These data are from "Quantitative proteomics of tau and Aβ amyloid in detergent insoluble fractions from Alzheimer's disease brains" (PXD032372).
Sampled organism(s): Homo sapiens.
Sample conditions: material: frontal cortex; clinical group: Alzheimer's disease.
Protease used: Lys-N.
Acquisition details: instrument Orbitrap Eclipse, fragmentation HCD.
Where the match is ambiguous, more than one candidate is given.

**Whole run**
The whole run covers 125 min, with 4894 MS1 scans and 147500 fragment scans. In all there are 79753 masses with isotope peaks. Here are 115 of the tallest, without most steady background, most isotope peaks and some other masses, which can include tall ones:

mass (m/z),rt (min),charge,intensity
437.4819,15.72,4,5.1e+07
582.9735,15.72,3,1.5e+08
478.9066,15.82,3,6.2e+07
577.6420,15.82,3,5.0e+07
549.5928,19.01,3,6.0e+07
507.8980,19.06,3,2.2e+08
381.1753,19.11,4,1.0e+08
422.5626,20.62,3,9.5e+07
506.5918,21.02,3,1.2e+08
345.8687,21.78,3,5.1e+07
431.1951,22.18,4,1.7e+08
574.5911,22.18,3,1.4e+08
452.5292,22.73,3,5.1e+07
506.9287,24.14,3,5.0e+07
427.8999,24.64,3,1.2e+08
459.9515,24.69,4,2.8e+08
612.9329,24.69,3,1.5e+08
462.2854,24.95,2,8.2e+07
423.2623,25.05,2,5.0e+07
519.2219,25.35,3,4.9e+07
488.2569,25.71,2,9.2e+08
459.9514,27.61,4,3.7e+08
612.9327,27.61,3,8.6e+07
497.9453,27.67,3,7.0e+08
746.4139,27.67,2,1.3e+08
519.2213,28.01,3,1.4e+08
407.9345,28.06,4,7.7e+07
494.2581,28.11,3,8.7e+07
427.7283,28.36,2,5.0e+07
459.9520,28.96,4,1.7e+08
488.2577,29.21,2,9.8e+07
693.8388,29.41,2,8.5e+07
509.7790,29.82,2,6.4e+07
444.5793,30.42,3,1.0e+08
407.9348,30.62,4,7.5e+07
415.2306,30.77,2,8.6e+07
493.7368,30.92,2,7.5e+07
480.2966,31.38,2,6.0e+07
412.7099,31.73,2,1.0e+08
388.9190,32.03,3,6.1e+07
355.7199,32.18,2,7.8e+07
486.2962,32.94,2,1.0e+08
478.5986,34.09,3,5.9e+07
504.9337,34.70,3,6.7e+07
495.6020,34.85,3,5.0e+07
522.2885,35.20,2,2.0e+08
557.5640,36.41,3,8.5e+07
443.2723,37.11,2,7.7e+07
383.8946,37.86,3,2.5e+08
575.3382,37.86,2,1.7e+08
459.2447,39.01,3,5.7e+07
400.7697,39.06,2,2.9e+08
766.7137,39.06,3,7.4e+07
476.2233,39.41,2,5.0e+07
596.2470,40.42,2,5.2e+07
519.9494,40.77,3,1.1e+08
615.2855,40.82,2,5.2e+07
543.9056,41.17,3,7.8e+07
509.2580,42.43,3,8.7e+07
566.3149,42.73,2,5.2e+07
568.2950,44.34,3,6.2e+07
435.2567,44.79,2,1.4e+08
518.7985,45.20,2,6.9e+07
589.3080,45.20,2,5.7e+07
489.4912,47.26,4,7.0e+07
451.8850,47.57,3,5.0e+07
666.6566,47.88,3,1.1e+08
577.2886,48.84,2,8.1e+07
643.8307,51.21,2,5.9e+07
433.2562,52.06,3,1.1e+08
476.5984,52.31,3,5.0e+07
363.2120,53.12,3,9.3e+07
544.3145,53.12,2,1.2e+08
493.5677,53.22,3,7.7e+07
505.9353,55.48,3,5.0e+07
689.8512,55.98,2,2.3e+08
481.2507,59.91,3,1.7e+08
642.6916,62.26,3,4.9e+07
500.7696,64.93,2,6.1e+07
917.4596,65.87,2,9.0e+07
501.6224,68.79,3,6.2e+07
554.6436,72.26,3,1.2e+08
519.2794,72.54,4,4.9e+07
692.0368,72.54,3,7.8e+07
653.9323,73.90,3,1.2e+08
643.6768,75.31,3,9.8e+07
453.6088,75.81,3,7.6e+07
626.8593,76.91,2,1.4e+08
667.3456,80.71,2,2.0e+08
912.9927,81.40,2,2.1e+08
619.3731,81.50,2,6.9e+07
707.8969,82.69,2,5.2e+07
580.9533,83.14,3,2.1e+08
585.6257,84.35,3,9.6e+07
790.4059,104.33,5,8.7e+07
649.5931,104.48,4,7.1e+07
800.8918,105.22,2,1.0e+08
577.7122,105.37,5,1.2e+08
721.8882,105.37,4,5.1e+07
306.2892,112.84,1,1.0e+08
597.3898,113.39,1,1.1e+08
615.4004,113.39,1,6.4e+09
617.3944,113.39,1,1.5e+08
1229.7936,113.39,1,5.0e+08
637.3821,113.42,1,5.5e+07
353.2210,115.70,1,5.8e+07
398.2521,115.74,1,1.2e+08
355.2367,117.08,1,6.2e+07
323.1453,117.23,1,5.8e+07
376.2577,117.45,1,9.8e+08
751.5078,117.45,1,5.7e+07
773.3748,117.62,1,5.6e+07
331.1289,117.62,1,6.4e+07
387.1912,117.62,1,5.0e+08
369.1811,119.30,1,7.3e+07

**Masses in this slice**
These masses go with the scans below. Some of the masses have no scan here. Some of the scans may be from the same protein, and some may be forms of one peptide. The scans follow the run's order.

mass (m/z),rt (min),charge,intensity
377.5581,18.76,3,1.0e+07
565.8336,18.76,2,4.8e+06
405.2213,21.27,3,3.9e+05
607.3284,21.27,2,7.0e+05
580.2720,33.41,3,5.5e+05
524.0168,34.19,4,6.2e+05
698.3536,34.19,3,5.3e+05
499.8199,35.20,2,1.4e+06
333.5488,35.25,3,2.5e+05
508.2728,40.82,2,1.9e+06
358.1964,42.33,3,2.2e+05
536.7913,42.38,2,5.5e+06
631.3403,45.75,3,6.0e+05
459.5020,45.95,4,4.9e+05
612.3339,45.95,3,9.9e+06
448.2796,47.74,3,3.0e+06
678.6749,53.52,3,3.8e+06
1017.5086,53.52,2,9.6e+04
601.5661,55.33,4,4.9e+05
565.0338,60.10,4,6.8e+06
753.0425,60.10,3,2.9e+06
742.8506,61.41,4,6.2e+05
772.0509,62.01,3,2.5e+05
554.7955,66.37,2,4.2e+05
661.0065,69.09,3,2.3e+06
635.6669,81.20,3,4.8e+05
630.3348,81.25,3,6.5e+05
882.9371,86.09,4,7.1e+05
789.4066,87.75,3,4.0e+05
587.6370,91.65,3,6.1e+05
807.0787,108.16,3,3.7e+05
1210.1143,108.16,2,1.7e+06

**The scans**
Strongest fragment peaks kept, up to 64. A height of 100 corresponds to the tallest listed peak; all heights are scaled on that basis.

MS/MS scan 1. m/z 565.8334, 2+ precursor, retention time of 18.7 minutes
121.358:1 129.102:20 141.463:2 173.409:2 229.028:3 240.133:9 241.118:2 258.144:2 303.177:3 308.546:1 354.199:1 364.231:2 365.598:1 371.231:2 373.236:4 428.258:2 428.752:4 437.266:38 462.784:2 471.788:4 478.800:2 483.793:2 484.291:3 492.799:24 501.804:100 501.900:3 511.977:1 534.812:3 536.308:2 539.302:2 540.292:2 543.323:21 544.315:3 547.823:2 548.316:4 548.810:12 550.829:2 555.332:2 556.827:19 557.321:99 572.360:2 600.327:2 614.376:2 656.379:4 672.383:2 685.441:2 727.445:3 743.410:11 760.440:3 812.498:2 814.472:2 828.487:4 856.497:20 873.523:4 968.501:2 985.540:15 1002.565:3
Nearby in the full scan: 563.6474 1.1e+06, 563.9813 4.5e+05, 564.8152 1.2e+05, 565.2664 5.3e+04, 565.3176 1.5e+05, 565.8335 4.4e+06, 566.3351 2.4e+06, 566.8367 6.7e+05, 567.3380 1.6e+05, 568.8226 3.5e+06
Fragment matches: 557.32 = prec-NH3++ | 437.27 = y7++ | 492.80 = b8++ | 856.50 = y7-NH3 | 556.83 = prec-H2O++ | 985.54 = y8-NH3 | 743.41 = y6-NH3 | 240.13 = b2-H2O | 828.49 = b7 | 873.52 = y7 | 656.38 = y5-NH3 | 428.75 = y7-NH3++ | 1002.57 = y8 | 760.44 = y6 | 303.18 = y2 | 484.29 = b8-NH3++ | 371.23 = b3 | 483.79 = b8-H2O++ | 428.26 = y7-H2O++ | 555.33 = y4-NH3 | 241.12 = b2-NH3 | 258.14 = b2 | 572.36 = y4 | 672.38 = b6 | 354.20 = b3-NH3
Proposed peptides:
1) KELSTLRRQ: secure

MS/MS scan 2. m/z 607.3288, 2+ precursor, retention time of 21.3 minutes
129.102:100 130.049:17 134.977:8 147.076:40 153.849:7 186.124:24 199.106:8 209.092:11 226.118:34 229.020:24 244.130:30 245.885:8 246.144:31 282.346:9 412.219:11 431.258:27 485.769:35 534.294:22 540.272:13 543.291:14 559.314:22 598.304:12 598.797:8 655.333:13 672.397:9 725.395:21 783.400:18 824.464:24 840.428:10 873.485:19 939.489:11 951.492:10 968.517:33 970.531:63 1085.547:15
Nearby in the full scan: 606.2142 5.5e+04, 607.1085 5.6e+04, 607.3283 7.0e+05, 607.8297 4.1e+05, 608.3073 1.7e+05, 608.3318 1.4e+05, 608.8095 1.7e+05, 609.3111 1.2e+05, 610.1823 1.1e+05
Fragment matches: 970.53 = y9 | 147.08 = y1 | 485.77 = y9++ | 226.12 = b2-H2O | 968.52 = b9 | 246.14 = y2 | 244.13 = b2 | 431.26 = y4 | 186.12 = int GK | 534.29 = b10++ | 559.31 = y5 | 873.49 = y8 | 783.40 = b7 | 130.05 = y1-NH3 | 1085.55 = y10 | 543.29 = y10++ | 655.33 = b6 | 412.22 = int PSNL | 951.49 = b9-NH3 | 840.43 = b8 | 672.40 = y6
Proposed peptides:
1) KDPSNLQGKVQ: secure

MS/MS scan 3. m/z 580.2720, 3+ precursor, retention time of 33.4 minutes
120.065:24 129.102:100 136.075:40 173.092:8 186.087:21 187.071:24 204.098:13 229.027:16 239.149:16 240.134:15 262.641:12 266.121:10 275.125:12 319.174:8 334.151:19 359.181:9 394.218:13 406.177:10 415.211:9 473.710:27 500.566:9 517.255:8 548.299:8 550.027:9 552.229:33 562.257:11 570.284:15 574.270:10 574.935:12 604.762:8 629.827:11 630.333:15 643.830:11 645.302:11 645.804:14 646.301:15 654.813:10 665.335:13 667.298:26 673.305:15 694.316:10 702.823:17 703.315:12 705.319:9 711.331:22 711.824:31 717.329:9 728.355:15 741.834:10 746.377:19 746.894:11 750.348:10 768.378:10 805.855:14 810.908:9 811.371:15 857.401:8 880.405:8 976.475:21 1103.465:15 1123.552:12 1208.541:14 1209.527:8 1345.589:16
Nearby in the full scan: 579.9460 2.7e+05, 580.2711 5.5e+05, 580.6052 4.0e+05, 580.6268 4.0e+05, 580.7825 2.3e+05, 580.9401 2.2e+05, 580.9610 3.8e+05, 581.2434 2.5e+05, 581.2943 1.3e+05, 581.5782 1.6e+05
Fragment matches: 136.08 = Imm-Y | 711.82 = b13++ | 187.07 = y2-NH3 | 186.09 = y2-H2O | 702.82 = b13-H2O++ | 646.30 = b6 | 805.86 = y15++ | 645.80 = b12-NH3++ | 204.10 = y2 | 703.32 = b13-NH3++ | 562.26 = b10++ | 645.30 = b12-H2O++ | 768.38 = b14++ | 574.27 = prec-H2O+++ | 359.18 = b7++ | 717.33 = b7 | 880.41 = b8 | 517.26 = b5
Proposed peptides:
1) KTATDEAYKDPSN(deam)LQG: probable

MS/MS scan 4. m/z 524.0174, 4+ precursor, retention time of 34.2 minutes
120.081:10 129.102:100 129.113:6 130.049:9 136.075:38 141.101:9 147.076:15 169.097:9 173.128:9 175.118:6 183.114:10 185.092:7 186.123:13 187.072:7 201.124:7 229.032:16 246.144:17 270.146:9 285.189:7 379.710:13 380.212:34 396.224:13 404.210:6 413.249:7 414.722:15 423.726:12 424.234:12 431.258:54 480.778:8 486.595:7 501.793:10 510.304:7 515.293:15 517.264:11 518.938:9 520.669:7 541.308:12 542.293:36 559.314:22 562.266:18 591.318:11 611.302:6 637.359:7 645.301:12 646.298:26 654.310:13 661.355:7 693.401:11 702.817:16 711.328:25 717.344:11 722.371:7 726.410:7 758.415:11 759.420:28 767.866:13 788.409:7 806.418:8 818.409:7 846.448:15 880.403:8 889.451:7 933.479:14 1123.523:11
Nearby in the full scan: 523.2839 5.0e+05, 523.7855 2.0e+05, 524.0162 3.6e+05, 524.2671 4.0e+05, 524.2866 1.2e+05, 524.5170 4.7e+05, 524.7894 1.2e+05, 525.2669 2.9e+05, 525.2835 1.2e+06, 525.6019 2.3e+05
Relative to scan 2, the neutral mass is about 879.40 Da heavier. The peaks in common include that scan's y1, y2, y4 and y5. Shifted by that mass: scan 2's b2 to 1123.52 (b10 here).
Fragment matches: 431.26 = y4 | 136.08 = Imm-Y | 542.29 = y5-NH3 | 646.30 = b6 | 711.33 = b13++ | 559.31 = y5 | 562.27 = b10++ | 246.14 = y2 | 702.82 = b13-NH3++ | 147.08 = y1 | 654.31 = b12++ | 767.87 = b14++ | 645.30 = b12-H2O++ | 717.34 = b7 | 1123.52 = b10 | 517.26 = b5 | 130.05 = y1-NH3 | 880.40 = b8 | 285.19 = int GKV | 413.25 = y4-H2O
Proposed peptides:
1) KTATDEAYKDPSNLQGKVQ: secure

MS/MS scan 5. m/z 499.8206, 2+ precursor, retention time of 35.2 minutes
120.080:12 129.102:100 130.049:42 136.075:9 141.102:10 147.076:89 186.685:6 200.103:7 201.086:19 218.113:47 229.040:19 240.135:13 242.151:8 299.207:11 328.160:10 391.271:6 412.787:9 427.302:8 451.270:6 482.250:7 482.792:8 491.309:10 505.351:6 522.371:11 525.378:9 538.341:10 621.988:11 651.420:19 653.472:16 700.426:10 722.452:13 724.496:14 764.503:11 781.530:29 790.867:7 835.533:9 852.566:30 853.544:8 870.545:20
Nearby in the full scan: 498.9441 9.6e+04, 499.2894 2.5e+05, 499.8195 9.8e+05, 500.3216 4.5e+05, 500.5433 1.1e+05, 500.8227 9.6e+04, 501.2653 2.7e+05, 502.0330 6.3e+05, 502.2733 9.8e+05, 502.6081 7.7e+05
Fragment matches: 147.08 = y1 | 218.11 = y2 | 130.05 = y1-NH3 | 852.57 = b8 | 781.53 = b7 | 870.55 = y8 | 201.09 = y2-NH3 | 653.47 = b6 | 299.21 = b3 | 522.37 = b5-H2O | 764.50 = b7-NH3 | 328.16 = y3-H2O | 491.31 = prec-NH3++ | 700.43 = y6 | 835.53 = b8-NH3 | 242.15 = int LQ | 427.30 = b4 | 200.10 = y2-H2O | 391.27 = b7++
Proposed peptides:
1) KGIKLLQAQ: secure

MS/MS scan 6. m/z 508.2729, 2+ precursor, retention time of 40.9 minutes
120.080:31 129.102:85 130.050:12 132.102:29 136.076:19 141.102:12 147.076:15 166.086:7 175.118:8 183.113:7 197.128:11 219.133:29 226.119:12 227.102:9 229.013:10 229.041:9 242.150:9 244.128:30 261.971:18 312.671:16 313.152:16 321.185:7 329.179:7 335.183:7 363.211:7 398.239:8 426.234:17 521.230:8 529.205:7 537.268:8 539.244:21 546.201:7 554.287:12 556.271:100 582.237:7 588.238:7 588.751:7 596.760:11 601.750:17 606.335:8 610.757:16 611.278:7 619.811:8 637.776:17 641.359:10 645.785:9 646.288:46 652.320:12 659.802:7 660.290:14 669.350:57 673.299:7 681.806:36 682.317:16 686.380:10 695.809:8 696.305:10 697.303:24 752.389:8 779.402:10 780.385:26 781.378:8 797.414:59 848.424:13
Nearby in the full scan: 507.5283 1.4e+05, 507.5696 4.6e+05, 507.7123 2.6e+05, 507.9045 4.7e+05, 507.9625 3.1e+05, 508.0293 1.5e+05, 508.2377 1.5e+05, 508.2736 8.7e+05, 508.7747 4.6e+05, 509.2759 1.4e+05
Fragment matches: 556.27 = b5 | 797.41 = b7 | 669.35 = b6 | 244.13 = b2 | 219.13 = y2 | 780.39 = b7-NH3 | 539.24 = b5-NH3 | 426.23 = int PTNI | 313.15 = int PTN | 226.12 = b2-H2O | 652.32 = b6-NH3 | 641.36 = a6 | 779.40 = b7-H2O | 227.10 = b2-NH3 | 335.18 = b6++ | 329.18 = y3-H2O
Proposed peptides:
1) KDPTNIQLS: secure

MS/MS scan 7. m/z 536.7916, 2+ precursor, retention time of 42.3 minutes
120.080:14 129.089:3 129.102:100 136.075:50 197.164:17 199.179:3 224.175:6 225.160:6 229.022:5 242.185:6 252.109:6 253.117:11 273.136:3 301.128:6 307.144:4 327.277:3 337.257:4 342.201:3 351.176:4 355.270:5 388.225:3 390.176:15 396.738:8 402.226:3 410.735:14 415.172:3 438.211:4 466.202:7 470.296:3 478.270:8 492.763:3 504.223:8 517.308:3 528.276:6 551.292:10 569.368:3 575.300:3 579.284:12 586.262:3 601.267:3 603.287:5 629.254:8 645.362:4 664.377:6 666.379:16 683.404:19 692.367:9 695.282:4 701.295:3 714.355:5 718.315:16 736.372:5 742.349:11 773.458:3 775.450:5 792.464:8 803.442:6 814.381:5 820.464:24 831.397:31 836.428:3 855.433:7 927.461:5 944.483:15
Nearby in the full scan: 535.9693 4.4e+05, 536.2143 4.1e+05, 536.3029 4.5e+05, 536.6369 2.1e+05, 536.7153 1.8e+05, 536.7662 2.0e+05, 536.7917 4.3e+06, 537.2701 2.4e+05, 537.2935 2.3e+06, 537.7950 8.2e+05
Fragment matches: 136.08 = Imm-Y | 831.40 = y7 | 820.46 = b7 | 683.40 = b6 | 718.32 = y6 | 666.38 = b6-NH3 | 944.48 = y8 | 390.18 = y3 | 410.74 = b7++ | 253.12 = y2 | 504.22 = y4 | 466.20 = int DVNH | 528.28 = prec-NH3++ | 252.11 = int NH | 242.19 = b2 | 224.18 = b2-H2O | 803.44 = b7-NH3 | 301.13 = int HY | 225.16 = b2-NH3 | 603.29 = y5 | 927.46 = y8-NH3 | 355.27 = b3 | 337.26 = b3-H2O | 351.18 = int VNH | 569.37 = b5 | 586.26 = y5-NH3 | 701.30 = y6-NH3 | 415.17 = int NHY | 470.30 = b4 | 342.20 = int LID | 273.14 = int HY-CO | 402.23 = b7-NH3++ | 327.28 = a3
Proposed peptides:
1) KLIDVNHYA: secure

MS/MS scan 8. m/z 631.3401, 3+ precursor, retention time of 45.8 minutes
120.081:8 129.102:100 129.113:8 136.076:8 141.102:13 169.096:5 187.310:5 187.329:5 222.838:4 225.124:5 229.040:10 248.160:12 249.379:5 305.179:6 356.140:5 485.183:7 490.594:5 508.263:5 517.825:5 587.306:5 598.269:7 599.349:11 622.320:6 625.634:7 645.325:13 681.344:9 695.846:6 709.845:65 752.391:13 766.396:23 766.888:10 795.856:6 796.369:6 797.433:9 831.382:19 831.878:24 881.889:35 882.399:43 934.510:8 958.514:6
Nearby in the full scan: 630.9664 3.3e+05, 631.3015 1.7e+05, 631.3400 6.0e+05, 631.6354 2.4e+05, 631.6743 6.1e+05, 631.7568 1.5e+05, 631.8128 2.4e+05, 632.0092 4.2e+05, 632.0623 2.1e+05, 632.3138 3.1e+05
Fragment matches: 709.85 = b11++ | 766.40 = b12++ | 645.33 = b10++ | 248.16 = y2 | 934.51 = b7 | 598.27 = int PEEEL | 958.51 = y8
Proposed peptides:
1) KLIQEQH(cam)PEEELIKT: outside chance
2) KLIQE(cam)QHPEEELIKT: outside chance

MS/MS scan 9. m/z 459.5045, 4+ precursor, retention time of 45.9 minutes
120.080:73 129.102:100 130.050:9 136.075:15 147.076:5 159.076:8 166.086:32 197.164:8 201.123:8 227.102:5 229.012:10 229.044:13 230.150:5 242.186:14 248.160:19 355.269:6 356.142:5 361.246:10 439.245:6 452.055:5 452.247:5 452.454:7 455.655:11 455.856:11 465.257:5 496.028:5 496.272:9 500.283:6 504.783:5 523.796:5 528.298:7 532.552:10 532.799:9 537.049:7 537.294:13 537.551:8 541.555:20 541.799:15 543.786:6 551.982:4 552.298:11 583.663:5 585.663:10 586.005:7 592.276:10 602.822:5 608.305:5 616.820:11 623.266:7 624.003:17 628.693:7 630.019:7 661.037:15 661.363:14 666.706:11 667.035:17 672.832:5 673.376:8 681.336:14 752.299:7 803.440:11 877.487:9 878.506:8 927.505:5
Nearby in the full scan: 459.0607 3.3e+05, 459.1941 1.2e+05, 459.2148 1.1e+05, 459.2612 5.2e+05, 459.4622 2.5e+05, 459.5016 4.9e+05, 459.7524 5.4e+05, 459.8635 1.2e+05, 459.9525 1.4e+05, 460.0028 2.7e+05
Fragment matches: 248.16 = y2 | 681.34 = b11++ | 242.19 = b2 | 552.30 = b9++ | 616.82 = b10++ | 361.25 = y3 | 877.49 = b7 | 543.79 = b9-NH3++ | 439.25 = b7++ | 355.27 = b3 | 608.31 = b10-NH3++ | 672.83 = b11-NH3++ | 230.15 = y2-H2O
Proposed peptides:
1) KLIQEQHPEEELIKT: probable

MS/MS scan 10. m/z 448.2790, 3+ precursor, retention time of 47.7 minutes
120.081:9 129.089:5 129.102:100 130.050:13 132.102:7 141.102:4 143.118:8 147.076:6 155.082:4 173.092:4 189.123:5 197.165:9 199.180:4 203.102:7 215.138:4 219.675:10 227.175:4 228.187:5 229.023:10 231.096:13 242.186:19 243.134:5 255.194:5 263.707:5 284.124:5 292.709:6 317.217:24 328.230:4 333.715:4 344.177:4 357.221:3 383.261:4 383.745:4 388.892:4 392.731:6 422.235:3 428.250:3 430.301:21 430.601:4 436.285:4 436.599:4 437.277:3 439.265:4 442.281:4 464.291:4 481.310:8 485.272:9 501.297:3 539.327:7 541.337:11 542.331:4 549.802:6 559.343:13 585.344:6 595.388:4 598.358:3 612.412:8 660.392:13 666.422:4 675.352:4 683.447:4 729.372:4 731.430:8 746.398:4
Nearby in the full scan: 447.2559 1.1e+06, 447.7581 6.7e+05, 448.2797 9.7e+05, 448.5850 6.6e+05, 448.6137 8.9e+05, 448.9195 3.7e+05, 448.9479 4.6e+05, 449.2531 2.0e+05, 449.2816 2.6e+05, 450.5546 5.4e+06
Fragment matches: 129.10 = b2++ | 317.22 = y3 | 430.30 = y4 | 242.19 = b4++ | 660.39 = y6 | 231.10 = int TE | 559.34 = y5 | 541.34 = y5-H2O | 612.41 = b5 | 731.43 = y7 | 203.10 = int TE-CO | 132.10 = y1 | 243.13 = int LE | 189.12 = y2 | 215.14 = int LE-CO | 333.72 = b6-NH3++ | 666.42 = b6-NH3 | 199.18 = int LL-CO | 383.75 = b7-H2O++ | 173.09 = int AT | 155.08 = int AT-H2O | 683.45 = b6 | 442.28 = prec-H2O+++ | 227.18 = int LL | 428.25 = int ELKG
Proposed peptides:
1) KKLLEATELKGI: secure

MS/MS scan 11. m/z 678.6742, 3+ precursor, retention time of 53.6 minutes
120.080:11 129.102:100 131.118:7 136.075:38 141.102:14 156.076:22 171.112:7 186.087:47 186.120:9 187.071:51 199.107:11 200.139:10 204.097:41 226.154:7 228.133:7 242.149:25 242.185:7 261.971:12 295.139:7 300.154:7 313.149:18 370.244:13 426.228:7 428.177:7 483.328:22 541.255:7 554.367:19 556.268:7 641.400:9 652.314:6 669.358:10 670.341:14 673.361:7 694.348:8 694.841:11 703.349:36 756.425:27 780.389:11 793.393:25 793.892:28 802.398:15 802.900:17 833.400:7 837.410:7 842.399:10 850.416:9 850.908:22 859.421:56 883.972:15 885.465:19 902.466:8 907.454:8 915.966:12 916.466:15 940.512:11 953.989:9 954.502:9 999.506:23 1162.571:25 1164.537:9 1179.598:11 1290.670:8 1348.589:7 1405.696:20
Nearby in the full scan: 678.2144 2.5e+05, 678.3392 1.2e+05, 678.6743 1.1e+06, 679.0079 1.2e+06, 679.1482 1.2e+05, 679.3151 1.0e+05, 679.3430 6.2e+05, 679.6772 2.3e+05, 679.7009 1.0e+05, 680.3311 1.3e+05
Fragment matches: 859.42 = b15++ | 187.07 = y2-NH3 | 186.09 = y2-H2O | 204.10 = y2 | 136.08 = Imm-Y | 703.35 = b12++ | 793.89 = b14-NH3++ | 756.43 = b7 | 793.39 = b14-H2O++ | 242.15 = int LQ | 1162.57 = b10 | 999.51 = b9 | 850.91 = b15-NH3++ | 483.33 = b4 | 1405.70 = b12 | 885.47 = b8 | 554.37 = b5 | 313.15 = int PTN | 802.90 = b14++ isotope | 916.47 = b16++ isotope | 802.40 = b14++ | 370.24 = b3 | 915.97 = b16++ | 694.84 = b12-NH3++ | 199.11 = int PT | 200.14 = int NL-CO | 850.42 = b15-H2O++ | 641.40 = b6 | 1290.67 = b11 | 694.35 = b12-H2O++ | 907.45 = b16-NH3++ | 428.18 = int DPTN | 171.11 = int PT-CO | 300.15 = y3-NH3 | 295.14 = int PTN-H2O | 242.19 = b2 | 228.13 = int NL
Proposed peptides:
1) KLQIASDENYKDPTNLQG: secure

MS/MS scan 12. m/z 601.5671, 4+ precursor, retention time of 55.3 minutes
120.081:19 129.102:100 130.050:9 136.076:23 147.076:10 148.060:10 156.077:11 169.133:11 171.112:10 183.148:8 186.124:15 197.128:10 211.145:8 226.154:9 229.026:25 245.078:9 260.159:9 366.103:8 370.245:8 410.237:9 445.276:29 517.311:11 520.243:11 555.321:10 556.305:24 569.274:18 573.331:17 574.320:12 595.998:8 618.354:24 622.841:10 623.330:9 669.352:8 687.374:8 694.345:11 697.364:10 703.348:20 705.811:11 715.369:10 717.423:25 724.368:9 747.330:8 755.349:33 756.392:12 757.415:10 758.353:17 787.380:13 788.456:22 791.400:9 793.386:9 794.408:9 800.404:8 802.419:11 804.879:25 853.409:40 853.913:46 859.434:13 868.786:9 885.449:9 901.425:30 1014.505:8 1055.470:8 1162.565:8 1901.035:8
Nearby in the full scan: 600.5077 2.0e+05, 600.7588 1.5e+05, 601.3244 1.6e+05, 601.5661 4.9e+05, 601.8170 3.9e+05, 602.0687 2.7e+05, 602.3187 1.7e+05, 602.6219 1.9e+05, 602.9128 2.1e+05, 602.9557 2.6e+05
Against scan 11, this peptide measures about 369.24 Da heavier. Shared peaks include scan 11's b3, b10, b12++ and b15++. Moved by the same mass: that scan's y2 to 573.33 (y5 here).
Fragment matches: 445.28 = y4 | 556.31 = y5-NH3 | 136.08 = Imm-Y | 703.35 = b12++ | 573.33 = y5 | 859.43 = b15++ | 694.35 = b12-H2O++ | 147.08 = y1 | 715.37 = b19+++ | 260.16 = y2 | 130.05 = y1-NH3 | 793.39 = b14-H2O++ | 370.25 = b3 | 1162.57 = b10
Proposed peptides:
1) KLQIASDENYKDPTNLQGKLQ: probable
Likely interfering peptide: KTVEEAENIAVTSGVVR (3+), giving 618.35 = y6 | 717.42 = y7 | 787.38 = b7 | 788.46 = y8 | 901.43 = b8 | 1014.51 = b9

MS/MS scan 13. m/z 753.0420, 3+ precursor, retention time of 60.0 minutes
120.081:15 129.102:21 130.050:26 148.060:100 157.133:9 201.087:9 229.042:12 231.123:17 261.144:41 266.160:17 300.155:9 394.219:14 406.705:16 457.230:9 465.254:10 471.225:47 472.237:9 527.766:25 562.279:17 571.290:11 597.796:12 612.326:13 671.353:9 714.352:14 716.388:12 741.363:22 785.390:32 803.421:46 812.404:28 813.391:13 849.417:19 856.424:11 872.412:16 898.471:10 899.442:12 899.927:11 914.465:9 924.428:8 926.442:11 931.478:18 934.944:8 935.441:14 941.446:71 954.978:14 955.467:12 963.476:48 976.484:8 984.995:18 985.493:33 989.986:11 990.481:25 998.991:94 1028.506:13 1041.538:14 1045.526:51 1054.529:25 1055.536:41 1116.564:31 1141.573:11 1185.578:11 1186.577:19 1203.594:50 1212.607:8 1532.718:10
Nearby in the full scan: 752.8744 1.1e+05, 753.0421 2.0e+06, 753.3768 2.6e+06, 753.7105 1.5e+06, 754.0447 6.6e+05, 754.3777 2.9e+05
Fragment matches: 148.06 = y1 | 998.99 = b18++ | 941.45 = b8 | 1045.53 = y9 | 1203.59 = y11 | 963.48 = b17++ | 471.23 = b8++ | 803.42 = y7 | 1055.54 = b19++ | 261.14 = y2 | 1116.56 = y10 | 812.40 = b7 | 130.05 = y1-H2O | 990.48 = b18-NH3++ | 1054.53 = b9 | 527.77 = b9++ | 741.36 = b6 | 849.42 = b15++ | 1186.58 = y11-NH3 | 931.48 = y8 | 562.28 = b10-H2O++ | 266.16 = b2 | 406.71 = b7++ | 120.08 = Imm-F | 714.35 = y13-H2O++ | 394.22 = b3 | 612.33 = b5 | 1028.51 = y9-NH3 | 716.39 = y6 | 597.80 = b11-H2O++ | 571.29 = b10++ | 1185.58 = y11-H2O | 1141.57 = b10 | 989.99 = b18-H2O++ | 465.25 = b4 | 201.09 = int EA | 914.47 = y8-NH3 | 300.16 = int IDA | 924.43 = b8-NH3 | 1212.61 = b11
Proposed peptides:
1) KHQAFEAELSANQSRIDALE: secure

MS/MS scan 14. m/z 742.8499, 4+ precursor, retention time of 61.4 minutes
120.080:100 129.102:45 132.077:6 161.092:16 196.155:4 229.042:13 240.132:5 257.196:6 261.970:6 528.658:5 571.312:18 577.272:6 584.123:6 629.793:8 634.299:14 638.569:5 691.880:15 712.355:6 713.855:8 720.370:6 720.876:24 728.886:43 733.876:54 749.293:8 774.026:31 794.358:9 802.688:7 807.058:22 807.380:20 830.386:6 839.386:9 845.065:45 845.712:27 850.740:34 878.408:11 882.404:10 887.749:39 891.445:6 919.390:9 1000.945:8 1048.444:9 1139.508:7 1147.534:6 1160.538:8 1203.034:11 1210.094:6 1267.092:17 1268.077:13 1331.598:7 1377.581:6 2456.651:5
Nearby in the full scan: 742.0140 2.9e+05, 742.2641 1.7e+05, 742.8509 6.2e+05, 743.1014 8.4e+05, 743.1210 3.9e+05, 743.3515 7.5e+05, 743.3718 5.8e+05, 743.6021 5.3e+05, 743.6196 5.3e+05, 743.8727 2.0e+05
Fragment matches: 120.08 = Imm-F | 845.07 = b21+++ | 129.10 = b2++ | 887.75 = b22+++ | 774.03 = b19+++ | 807.06 = b20+++ | 807.38 = y14++ | 1267.09 = b21++ | 161.09 = y2 | 1160.54 = b19++ | 257.20 = b2 | 577.27 = b9++
Proposed peptides:
1) KKFEEFQTDMAAHEERVNEVNQFAA: probable

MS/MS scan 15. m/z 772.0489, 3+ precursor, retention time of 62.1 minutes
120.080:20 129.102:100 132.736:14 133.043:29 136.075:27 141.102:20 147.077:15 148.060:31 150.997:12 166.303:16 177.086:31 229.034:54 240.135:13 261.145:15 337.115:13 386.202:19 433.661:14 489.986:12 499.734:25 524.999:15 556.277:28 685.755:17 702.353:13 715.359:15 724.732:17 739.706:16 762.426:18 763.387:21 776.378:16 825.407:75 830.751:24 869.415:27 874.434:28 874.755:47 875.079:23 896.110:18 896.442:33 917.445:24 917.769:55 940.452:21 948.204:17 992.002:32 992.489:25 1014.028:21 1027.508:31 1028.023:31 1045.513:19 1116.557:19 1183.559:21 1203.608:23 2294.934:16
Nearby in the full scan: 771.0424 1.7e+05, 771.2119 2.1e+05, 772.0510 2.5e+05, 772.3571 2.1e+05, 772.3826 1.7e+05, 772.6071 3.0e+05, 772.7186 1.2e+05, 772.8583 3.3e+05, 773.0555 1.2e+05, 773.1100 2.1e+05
Fragment matches: 992.00 = b17++ | 148.06 = y1 | 1027.51 = b18++ | 556.28 = b9++ | 869.42 = b7 | 499.73 = b8++ | 1203.61 = y11 | 120.08 = Imm-F | 1045.51 = y9 | 386.20 = int LSAN | 1116.56 = y10 | 261.15 = y2
Proposed peptides:
1) KH(cam)QAFEAELSANQSRIDALE: outside chance
2) KHQAFE(cam)AELSANQSRIDALE: outside chance

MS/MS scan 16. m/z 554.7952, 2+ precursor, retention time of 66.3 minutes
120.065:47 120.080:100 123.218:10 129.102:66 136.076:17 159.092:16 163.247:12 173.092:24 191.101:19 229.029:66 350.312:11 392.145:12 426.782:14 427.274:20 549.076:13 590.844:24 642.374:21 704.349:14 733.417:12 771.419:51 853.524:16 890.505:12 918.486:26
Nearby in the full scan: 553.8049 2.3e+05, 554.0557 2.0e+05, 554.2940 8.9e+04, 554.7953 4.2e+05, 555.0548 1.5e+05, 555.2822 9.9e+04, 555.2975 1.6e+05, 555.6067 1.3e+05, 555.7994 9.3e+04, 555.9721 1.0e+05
Fragment matches: 120.08 = Imm-F | 771.42 = b7 | 120.07 = y1 | 918.49 = b8 | 173.09 = y2-H2O | 642.37 = b6 | 191.10 = y2 | 392.15 = int DEF
Proposed peptides:
1) KITALDEFAT: probable

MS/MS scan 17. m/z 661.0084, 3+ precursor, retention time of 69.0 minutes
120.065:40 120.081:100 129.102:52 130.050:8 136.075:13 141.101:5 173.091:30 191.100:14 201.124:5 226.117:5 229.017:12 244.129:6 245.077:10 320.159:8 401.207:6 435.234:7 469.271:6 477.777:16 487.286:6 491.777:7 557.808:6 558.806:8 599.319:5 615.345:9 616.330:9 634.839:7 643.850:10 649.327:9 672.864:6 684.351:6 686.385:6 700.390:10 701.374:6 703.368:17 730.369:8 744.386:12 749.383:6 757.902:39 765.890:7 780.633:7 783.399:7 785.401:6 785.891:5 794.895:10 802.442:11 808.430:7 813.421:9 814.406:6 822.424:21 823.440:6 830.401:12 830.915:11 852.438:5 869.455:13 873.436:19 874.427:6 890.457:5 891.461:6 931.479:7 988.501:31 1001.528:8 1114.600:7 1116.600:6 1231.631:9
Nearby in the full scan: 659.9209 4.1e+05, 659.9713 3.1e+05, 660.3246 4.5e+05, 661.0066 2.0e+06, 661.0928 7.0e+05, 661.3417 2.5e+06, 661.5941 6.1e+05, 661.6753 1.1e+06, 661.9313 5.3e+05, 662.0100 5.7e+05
Fragment matches: 120.08 = Imm-F | 120.07 = y1 | 757.90 = b14++ | 173.09 = y2-H2O | 822.42 = b15++ | 873.44 = b8 | 191.10 = y2 | 744.39 = b7 | 643.85 = b12++ | 245.08 = int DE | 700.39 = b13++ | 813.42 = b15-H2O++ | 615.35 = b6 | 320.16 = y3-H2O | 1001.53 = b9 | 931.48 = b17++ | 783.40 = y14++ | 634.84 = b12-H2O++ | 1114.60 = b10 | 469.27 = b5-H2O | 487.29 = b5 | 874.43 = y16-H2O++ | 557.81 = b10++ | 749.38 = b14-NH3++ | 599.32 = b11-H2O++ | 201.12 = int SL
Proposed peptides:
1) KSLSAQEEKITALDEFAT: secure
Likely interfering peptide: KARPFPDGLAEDIDKGEVSARQEL (4+), giving 703.37 = y6 | 802.44 = y7 | 988.50 = y9 | 1116.60 = y10 | 1231.63 = y11

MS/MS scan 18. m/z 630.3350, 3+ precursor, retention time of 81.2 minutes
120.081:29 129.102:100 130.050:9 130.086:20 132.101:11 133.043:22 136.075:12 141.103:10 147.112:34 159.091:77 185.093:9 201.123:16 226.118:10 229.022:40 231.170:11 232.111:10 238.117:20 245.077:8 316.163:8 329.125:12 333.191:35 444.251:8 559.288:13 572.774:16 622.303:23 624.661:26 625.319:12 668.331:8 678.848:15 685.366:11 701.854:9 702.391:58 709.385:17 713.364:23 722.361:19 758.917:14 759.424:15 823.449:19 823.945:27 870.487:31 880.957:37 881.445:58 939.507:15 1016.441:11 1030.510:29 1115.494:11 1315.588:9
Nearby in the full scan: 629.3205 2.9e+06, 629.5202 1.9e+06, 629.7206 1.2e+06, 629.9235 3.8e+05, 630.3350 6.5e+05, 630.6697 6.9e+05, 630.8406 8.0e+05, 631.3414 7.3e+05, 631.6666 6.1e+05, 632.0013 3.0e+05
Fragment matches: 129.10 = y1-H2O | 159.09 = Imm-W | 880.96 = y15++ | 333.19 = y2 | 147.11 = y1 | 823.95 = y14++ isotope | 624.66 = prec-NH3+++ | 713.36 = b13-H2O++ | 622.30 = b11++ | 130.09 = y1-NH3 | 823.45 = y14++ | 722.36 = b13++ | 709.39 = y12++ | 572.77 = b10++ | 678.85 = b12++ | 759.42 = y13++ isotope | 758.92 = y13++ | 226.12 = b2-H2O | 316.16 = y2-NH3
Proposed peptides:
1) KDEVAARMNEVISLWK: secure
Likely interfering peptide: KNQALFPAC(cam)VL (2+), giving 132.10 = y1 | 231.17 = y2 | 559.29 = y5 | 702.39 = b6 | 870.49 = b8 | 1030.51 = b9

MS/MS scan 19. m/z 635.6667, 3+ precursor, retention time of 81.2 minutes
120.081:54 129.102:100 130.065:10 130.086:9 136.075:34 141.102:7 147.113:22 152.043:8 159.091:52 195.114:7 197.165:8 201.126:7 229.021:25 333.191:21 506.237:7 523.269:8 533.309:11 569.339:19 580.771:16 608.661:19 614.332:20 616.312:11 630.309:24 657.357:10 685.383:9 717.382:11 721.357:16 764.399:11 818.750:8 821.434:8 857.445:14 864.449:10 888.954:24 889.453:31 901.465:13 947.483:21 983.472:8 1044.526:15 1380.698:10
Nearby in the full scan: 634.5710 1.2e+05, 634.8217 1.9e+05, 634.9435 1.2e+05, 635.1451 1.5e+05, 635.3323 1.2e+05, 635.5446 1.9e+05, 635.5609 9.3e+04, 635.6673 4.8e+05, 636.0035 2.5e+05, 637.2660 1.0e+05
Against scan 18, the neutral mass is about 16.00 Da heavier. The peaks in common include that scan's y1 and y2. Moved by the same mass, divided by the ion's charge: that scan's b10++ to 580.77, b11++ to 630.31, y12++ to 717.38, y15++ to 888.95.
Fragment matches: 129.10 = y1-H2O | 159.09 = Imm-W | 889.45 = y15++ isotope | 630.31 = b11++ | 888.95 = y15++ | 147.11 = y1 | 333.19 = y2 | 614.33 = prec-CH4SO+++ | 580.77 = b10++ | 721.36 = b13-H2O++ | 533.31 = y4 | 717.38 = y12++ | 130.09 = y1-NH3 | 685.38 = y12-CH4SO++
Proposed peptides:
1) KDEVAARM(ox)NEVISLWK: probable

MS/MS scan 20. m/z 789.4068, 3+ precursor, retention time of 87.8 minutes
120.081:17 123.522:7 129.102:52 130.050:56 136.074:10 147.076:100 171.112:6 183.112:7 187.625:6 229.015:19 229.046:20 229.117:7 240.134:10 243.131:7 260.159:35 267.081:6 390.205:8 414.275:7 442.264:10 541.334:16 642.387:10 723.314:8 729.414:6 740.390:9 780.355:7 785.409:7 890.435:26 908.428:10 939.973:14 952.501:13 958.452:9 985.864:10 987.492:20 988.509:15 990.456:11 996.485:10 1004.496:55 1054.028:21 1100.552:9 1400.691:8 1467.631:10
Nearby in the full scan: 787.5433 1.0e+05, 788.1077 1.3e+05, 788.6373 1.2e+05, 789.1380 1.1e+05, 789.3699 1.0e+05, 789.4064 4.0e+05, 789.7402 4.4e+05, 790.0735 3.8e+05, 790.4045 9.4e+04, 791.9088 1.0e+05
Fragment matches: 147.08 = y1 | 130.05 = y1-NH3 | 1004.50 = b18++ | 260.16 = y2 | 890.44 = b16++ | 1054.03 = b19++ | 987.49 = b9 | 541.33 = b5 | 939.97 = b17++ | 240.13 = b2-H2O | 442.26 = b4 | 642.39 = b6 | 1400.69 = b13 | 243.13 = y2-NH3 | 229.12 = int DL | 729.41 = b7 | 171.11 = int LG
Proposed peptides:
1) KEAIVTSEELGQDLEHVEVLQ: secure

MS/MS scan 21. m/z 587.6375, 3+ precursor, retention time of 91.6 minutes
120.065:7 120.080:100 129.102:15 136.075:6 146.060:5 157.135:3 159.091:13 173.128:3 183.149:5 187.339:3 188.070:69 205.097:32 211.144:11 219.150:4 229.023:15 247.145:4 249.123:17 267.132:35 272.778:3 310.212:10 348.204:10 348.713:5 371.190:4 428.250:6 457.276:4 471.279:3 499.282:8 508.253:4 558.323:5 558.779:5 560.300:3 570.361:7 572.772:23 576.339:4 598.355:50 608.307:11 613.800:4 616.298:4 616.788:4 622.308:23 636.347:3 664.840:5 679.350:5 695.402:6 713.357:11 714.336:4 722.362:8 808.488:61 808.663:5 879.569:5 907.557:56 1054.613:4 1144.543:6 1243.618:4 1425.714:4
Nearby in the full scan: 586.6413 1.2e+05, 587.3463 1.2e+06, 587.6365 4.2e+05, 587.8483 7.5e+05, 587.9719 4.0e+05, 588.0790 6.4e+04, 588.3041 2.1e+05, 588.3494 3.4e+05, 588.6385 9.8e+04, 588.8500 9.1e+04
Compared with scan 18, the neutral mass is about 128.09 Da lighter. The peaks in common include that scan's b10++, b11++ and b13++. Moved by the same mass: scan 18's y2 to 205.10 (y1 here).
Fragment matches: 205.10 = y1 | 622.31 = b11++ | 572.77 = b10++ | 159.09 = Imm-W | 713.36 = b13-H2O++ | 722.36 = b13++ | 1144.54 = b10 | 508.25 = b9++ | 1243.62 = b11 | 1425.71 = b13-H2O | 613.80 = b11-NH3++
Proposed peptides:
1) KDEVAARMNEVISLW: probable
Likely interfering peptide: KADIAVPLVFT (2+), giving 120.07 = y1 | 267.13 = y2 | 428.25 = b4 | 576.34 = y5 | 598.36 = b6 | 808.49 = b8 | 907.56 = b9

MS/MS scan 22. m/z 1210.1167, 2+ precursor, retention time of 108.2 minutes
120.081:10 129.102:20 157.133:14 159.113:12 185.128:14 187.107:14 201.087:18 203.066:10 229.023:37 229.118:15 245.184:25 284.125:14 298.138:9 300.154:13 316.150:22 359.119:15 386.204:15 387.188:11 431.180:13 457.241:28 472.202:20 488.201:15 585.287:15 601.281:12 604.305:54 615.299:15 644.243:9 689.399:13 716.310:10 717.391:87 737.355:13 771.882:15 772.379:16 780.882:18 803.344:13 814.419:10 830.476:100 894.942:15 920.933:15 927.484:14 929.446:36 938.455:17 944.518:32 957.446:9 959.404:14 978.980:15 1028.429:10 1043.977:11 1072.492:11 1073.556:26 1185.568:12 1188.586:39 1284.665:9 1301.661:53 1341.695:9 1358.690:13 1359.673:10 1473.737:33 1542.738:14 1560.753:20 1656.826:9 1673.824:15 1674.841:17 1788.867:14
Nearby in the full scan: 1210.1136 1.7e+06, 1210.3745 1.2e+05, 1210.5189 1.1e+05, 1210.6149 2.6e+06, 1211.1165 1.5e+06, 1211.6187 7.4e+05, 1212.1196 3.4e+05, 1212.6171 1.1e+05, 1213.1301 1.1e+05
Fragment matches: 830.48 = b7 | 717.39 = b6 | 604.31 = b5 | 1301.66 = b11 | 1188.59 = b10 | 929.45 = b17-H2O++ | 1473.74 = b13 | 944.52 = b8 | 457.24 = b4 | 1073.56 = b9 | 245.18 = y2 | 316.15 = int DSL | 472.20 = int LNED | 1560.75 = b14 | 201.09 = int EA | 780.88 = b14++ | 1674.84 = b15 isotope | 938.46 = b17++ | 772.38 = b14-NH3++ | 229.12 = int DL | 1673.82 = b15 | 894.94 = b16++ | 771.88 = b14-H2O++ | 359.12 = int NED | 386.20 = b3 | 978.98 = b18-H2O++ | 1788.87 = b16 | 157.13 = int AL-CO | 185.13 = int AL | 1542.74 = b14-H2O | 927.48 = b8-NH3 | 187.11 = int SV | 431.18 = int DSLD | 300.15 = int VEA | 1358.69 = b12 | 689.40 = a6 | 737.36 = b13++ | 159.11 = int SV-CO | 1043.98 = b19-NH3++ | 387.19 = int SVEA | 203.07 = int DS | 120.08 = Imm-F | 298.14 = int DSL-H2O | 1284.67 = b11-NH3 | 1341.70 = b12-NH3 | 1656.83 = b15-NH3
Proposed peptides:
1) KQEAFLLNEDLGDSLDSVEALL: secure

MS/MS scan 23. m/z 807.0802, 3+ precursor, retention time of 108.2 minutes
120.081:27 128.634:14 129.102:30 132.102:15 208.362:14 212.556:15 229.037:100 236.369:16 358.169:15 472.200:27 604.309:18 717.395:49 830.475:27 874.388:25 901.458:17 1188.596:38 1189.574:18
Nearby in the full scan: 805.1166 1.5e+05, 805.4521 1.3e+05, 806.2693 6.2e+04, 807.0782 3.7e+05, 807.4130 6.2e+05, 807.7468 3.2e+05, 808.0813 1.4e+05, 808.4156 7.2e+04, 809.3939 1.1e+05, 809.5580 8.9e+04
Same neutral mass as scan 22, in a different charge state and at about the same time. Recurring here: scan 22's b5, b6, b7 and b10.
Fragment matches: 717.40 = b6 | 1188.60 = b10 | 120.08 = b2-H2O++ | 830.48 = b7 | 604.31 = b5 | 132.10 = y1
Proposed peptides:
1) KQEAFLLNEDLGDSLDSVEALL: uncertain

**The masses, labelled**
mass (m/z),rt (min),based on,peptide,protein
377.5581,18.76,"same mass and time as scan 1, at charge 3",KELSTLRRQ,SPTAN1
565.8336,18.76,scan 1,KELSTLRRQ,SPTAN1
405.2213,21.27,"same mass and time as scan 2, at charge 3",KDPSNLQGKVQ,SPTAN1
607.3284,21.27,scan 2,KDPSNLQGKVQ,SPTAN1
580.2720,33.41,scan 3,KTATDEAYKDPSN(deam)LQG,SPTAN1
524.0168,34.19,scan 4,KTATDEAYKDPSNLQGKVQ,SPTAN1
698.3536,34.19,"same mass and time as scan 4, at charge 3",KTATDEAYKDPSNLQGKVQ,SPTAN1
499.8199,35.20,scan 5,KGIKLLQAQ,SPTAN1
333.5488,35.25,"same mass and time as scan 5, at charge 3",KGIKLLQAQ,SPTAN1
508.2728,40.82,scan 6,KDPTNIQLS,a variant or close relative of SPTAN1
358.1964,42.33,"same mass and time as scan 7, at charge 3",KLIDVNHYA,SPTAN1
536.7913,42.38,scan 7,KLIDVNHYA,SPTAN1
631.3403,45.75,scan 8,KLIQEQH(cam)PEEELIKT (only a guess),"SPTAN1, if the peptide is right"
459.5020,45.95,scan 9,KLIQEQHPEEELIKT,SPTAN1
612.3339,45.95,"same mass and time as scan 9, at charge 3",KLIQEQHPEEELIKT,SPTAN1
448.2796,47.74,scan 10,KKLLEATELKGI,SPTAN1
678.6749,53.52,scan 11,KLQIASDENYKDPTNLQG,SPTAN1
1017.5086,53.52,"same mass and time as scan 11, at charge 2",KLQIASDENYKDPTNLQG,SPTAN1
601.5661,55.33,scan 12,KLQIASDENYKDPTNLQGKLQ,SPTAN1
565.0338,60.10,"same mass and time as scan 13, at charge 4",KHQAFEAELSANQSRIDALE,SPTAN1
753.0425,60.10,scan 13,KHQAFEAELSANQSRIDALE,SPTAN1
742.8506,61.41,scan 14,KKFEEFQTDMAAHEERVNEVNQFAA,SPTAN1
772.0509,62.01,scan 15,KH(cam)QAFEAELSANQSRIDALE (only a guess),"SPTAN1, if the peptide is right"
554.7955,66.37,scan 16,KITALDEFAT,SPTAN1
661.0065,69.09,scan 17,KSLSAQEEKITALDEFAT,SPTAN1
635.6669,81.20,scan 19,KDEVAARM(ox)NEVISLWK,SPTAN1
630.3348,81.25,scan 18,KDEVAARMNEVISLWK,SPTAN1
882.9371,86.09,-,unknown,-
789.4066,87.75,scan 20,KEAIVTSEELGQDLEHVEVLQ,SPTAN1
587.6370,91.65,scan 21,KDEVAARMNEVISLW,SPTAN1
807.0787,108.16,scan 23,KQEAFLLNEDLGDSLDSVEALL (uncertain),"SPTAN1, if the peptide is right"
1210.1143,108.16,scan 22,KQEAFLLNEDLGDSLDSVEALL,SPTAN1

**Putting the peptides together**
- Scans 1, 2, 3, 4, 5, 6, 7, 9, 10, 11, 12, 13, 14, 16, 17, 18, 19, 20, 21 and 22: 19 peptides of Spectrin alpha chain, non-erythrocytic 1 (SPTAN1, Q13813) or of its close relatives. Scans 8, 15 and 23 may belong here too.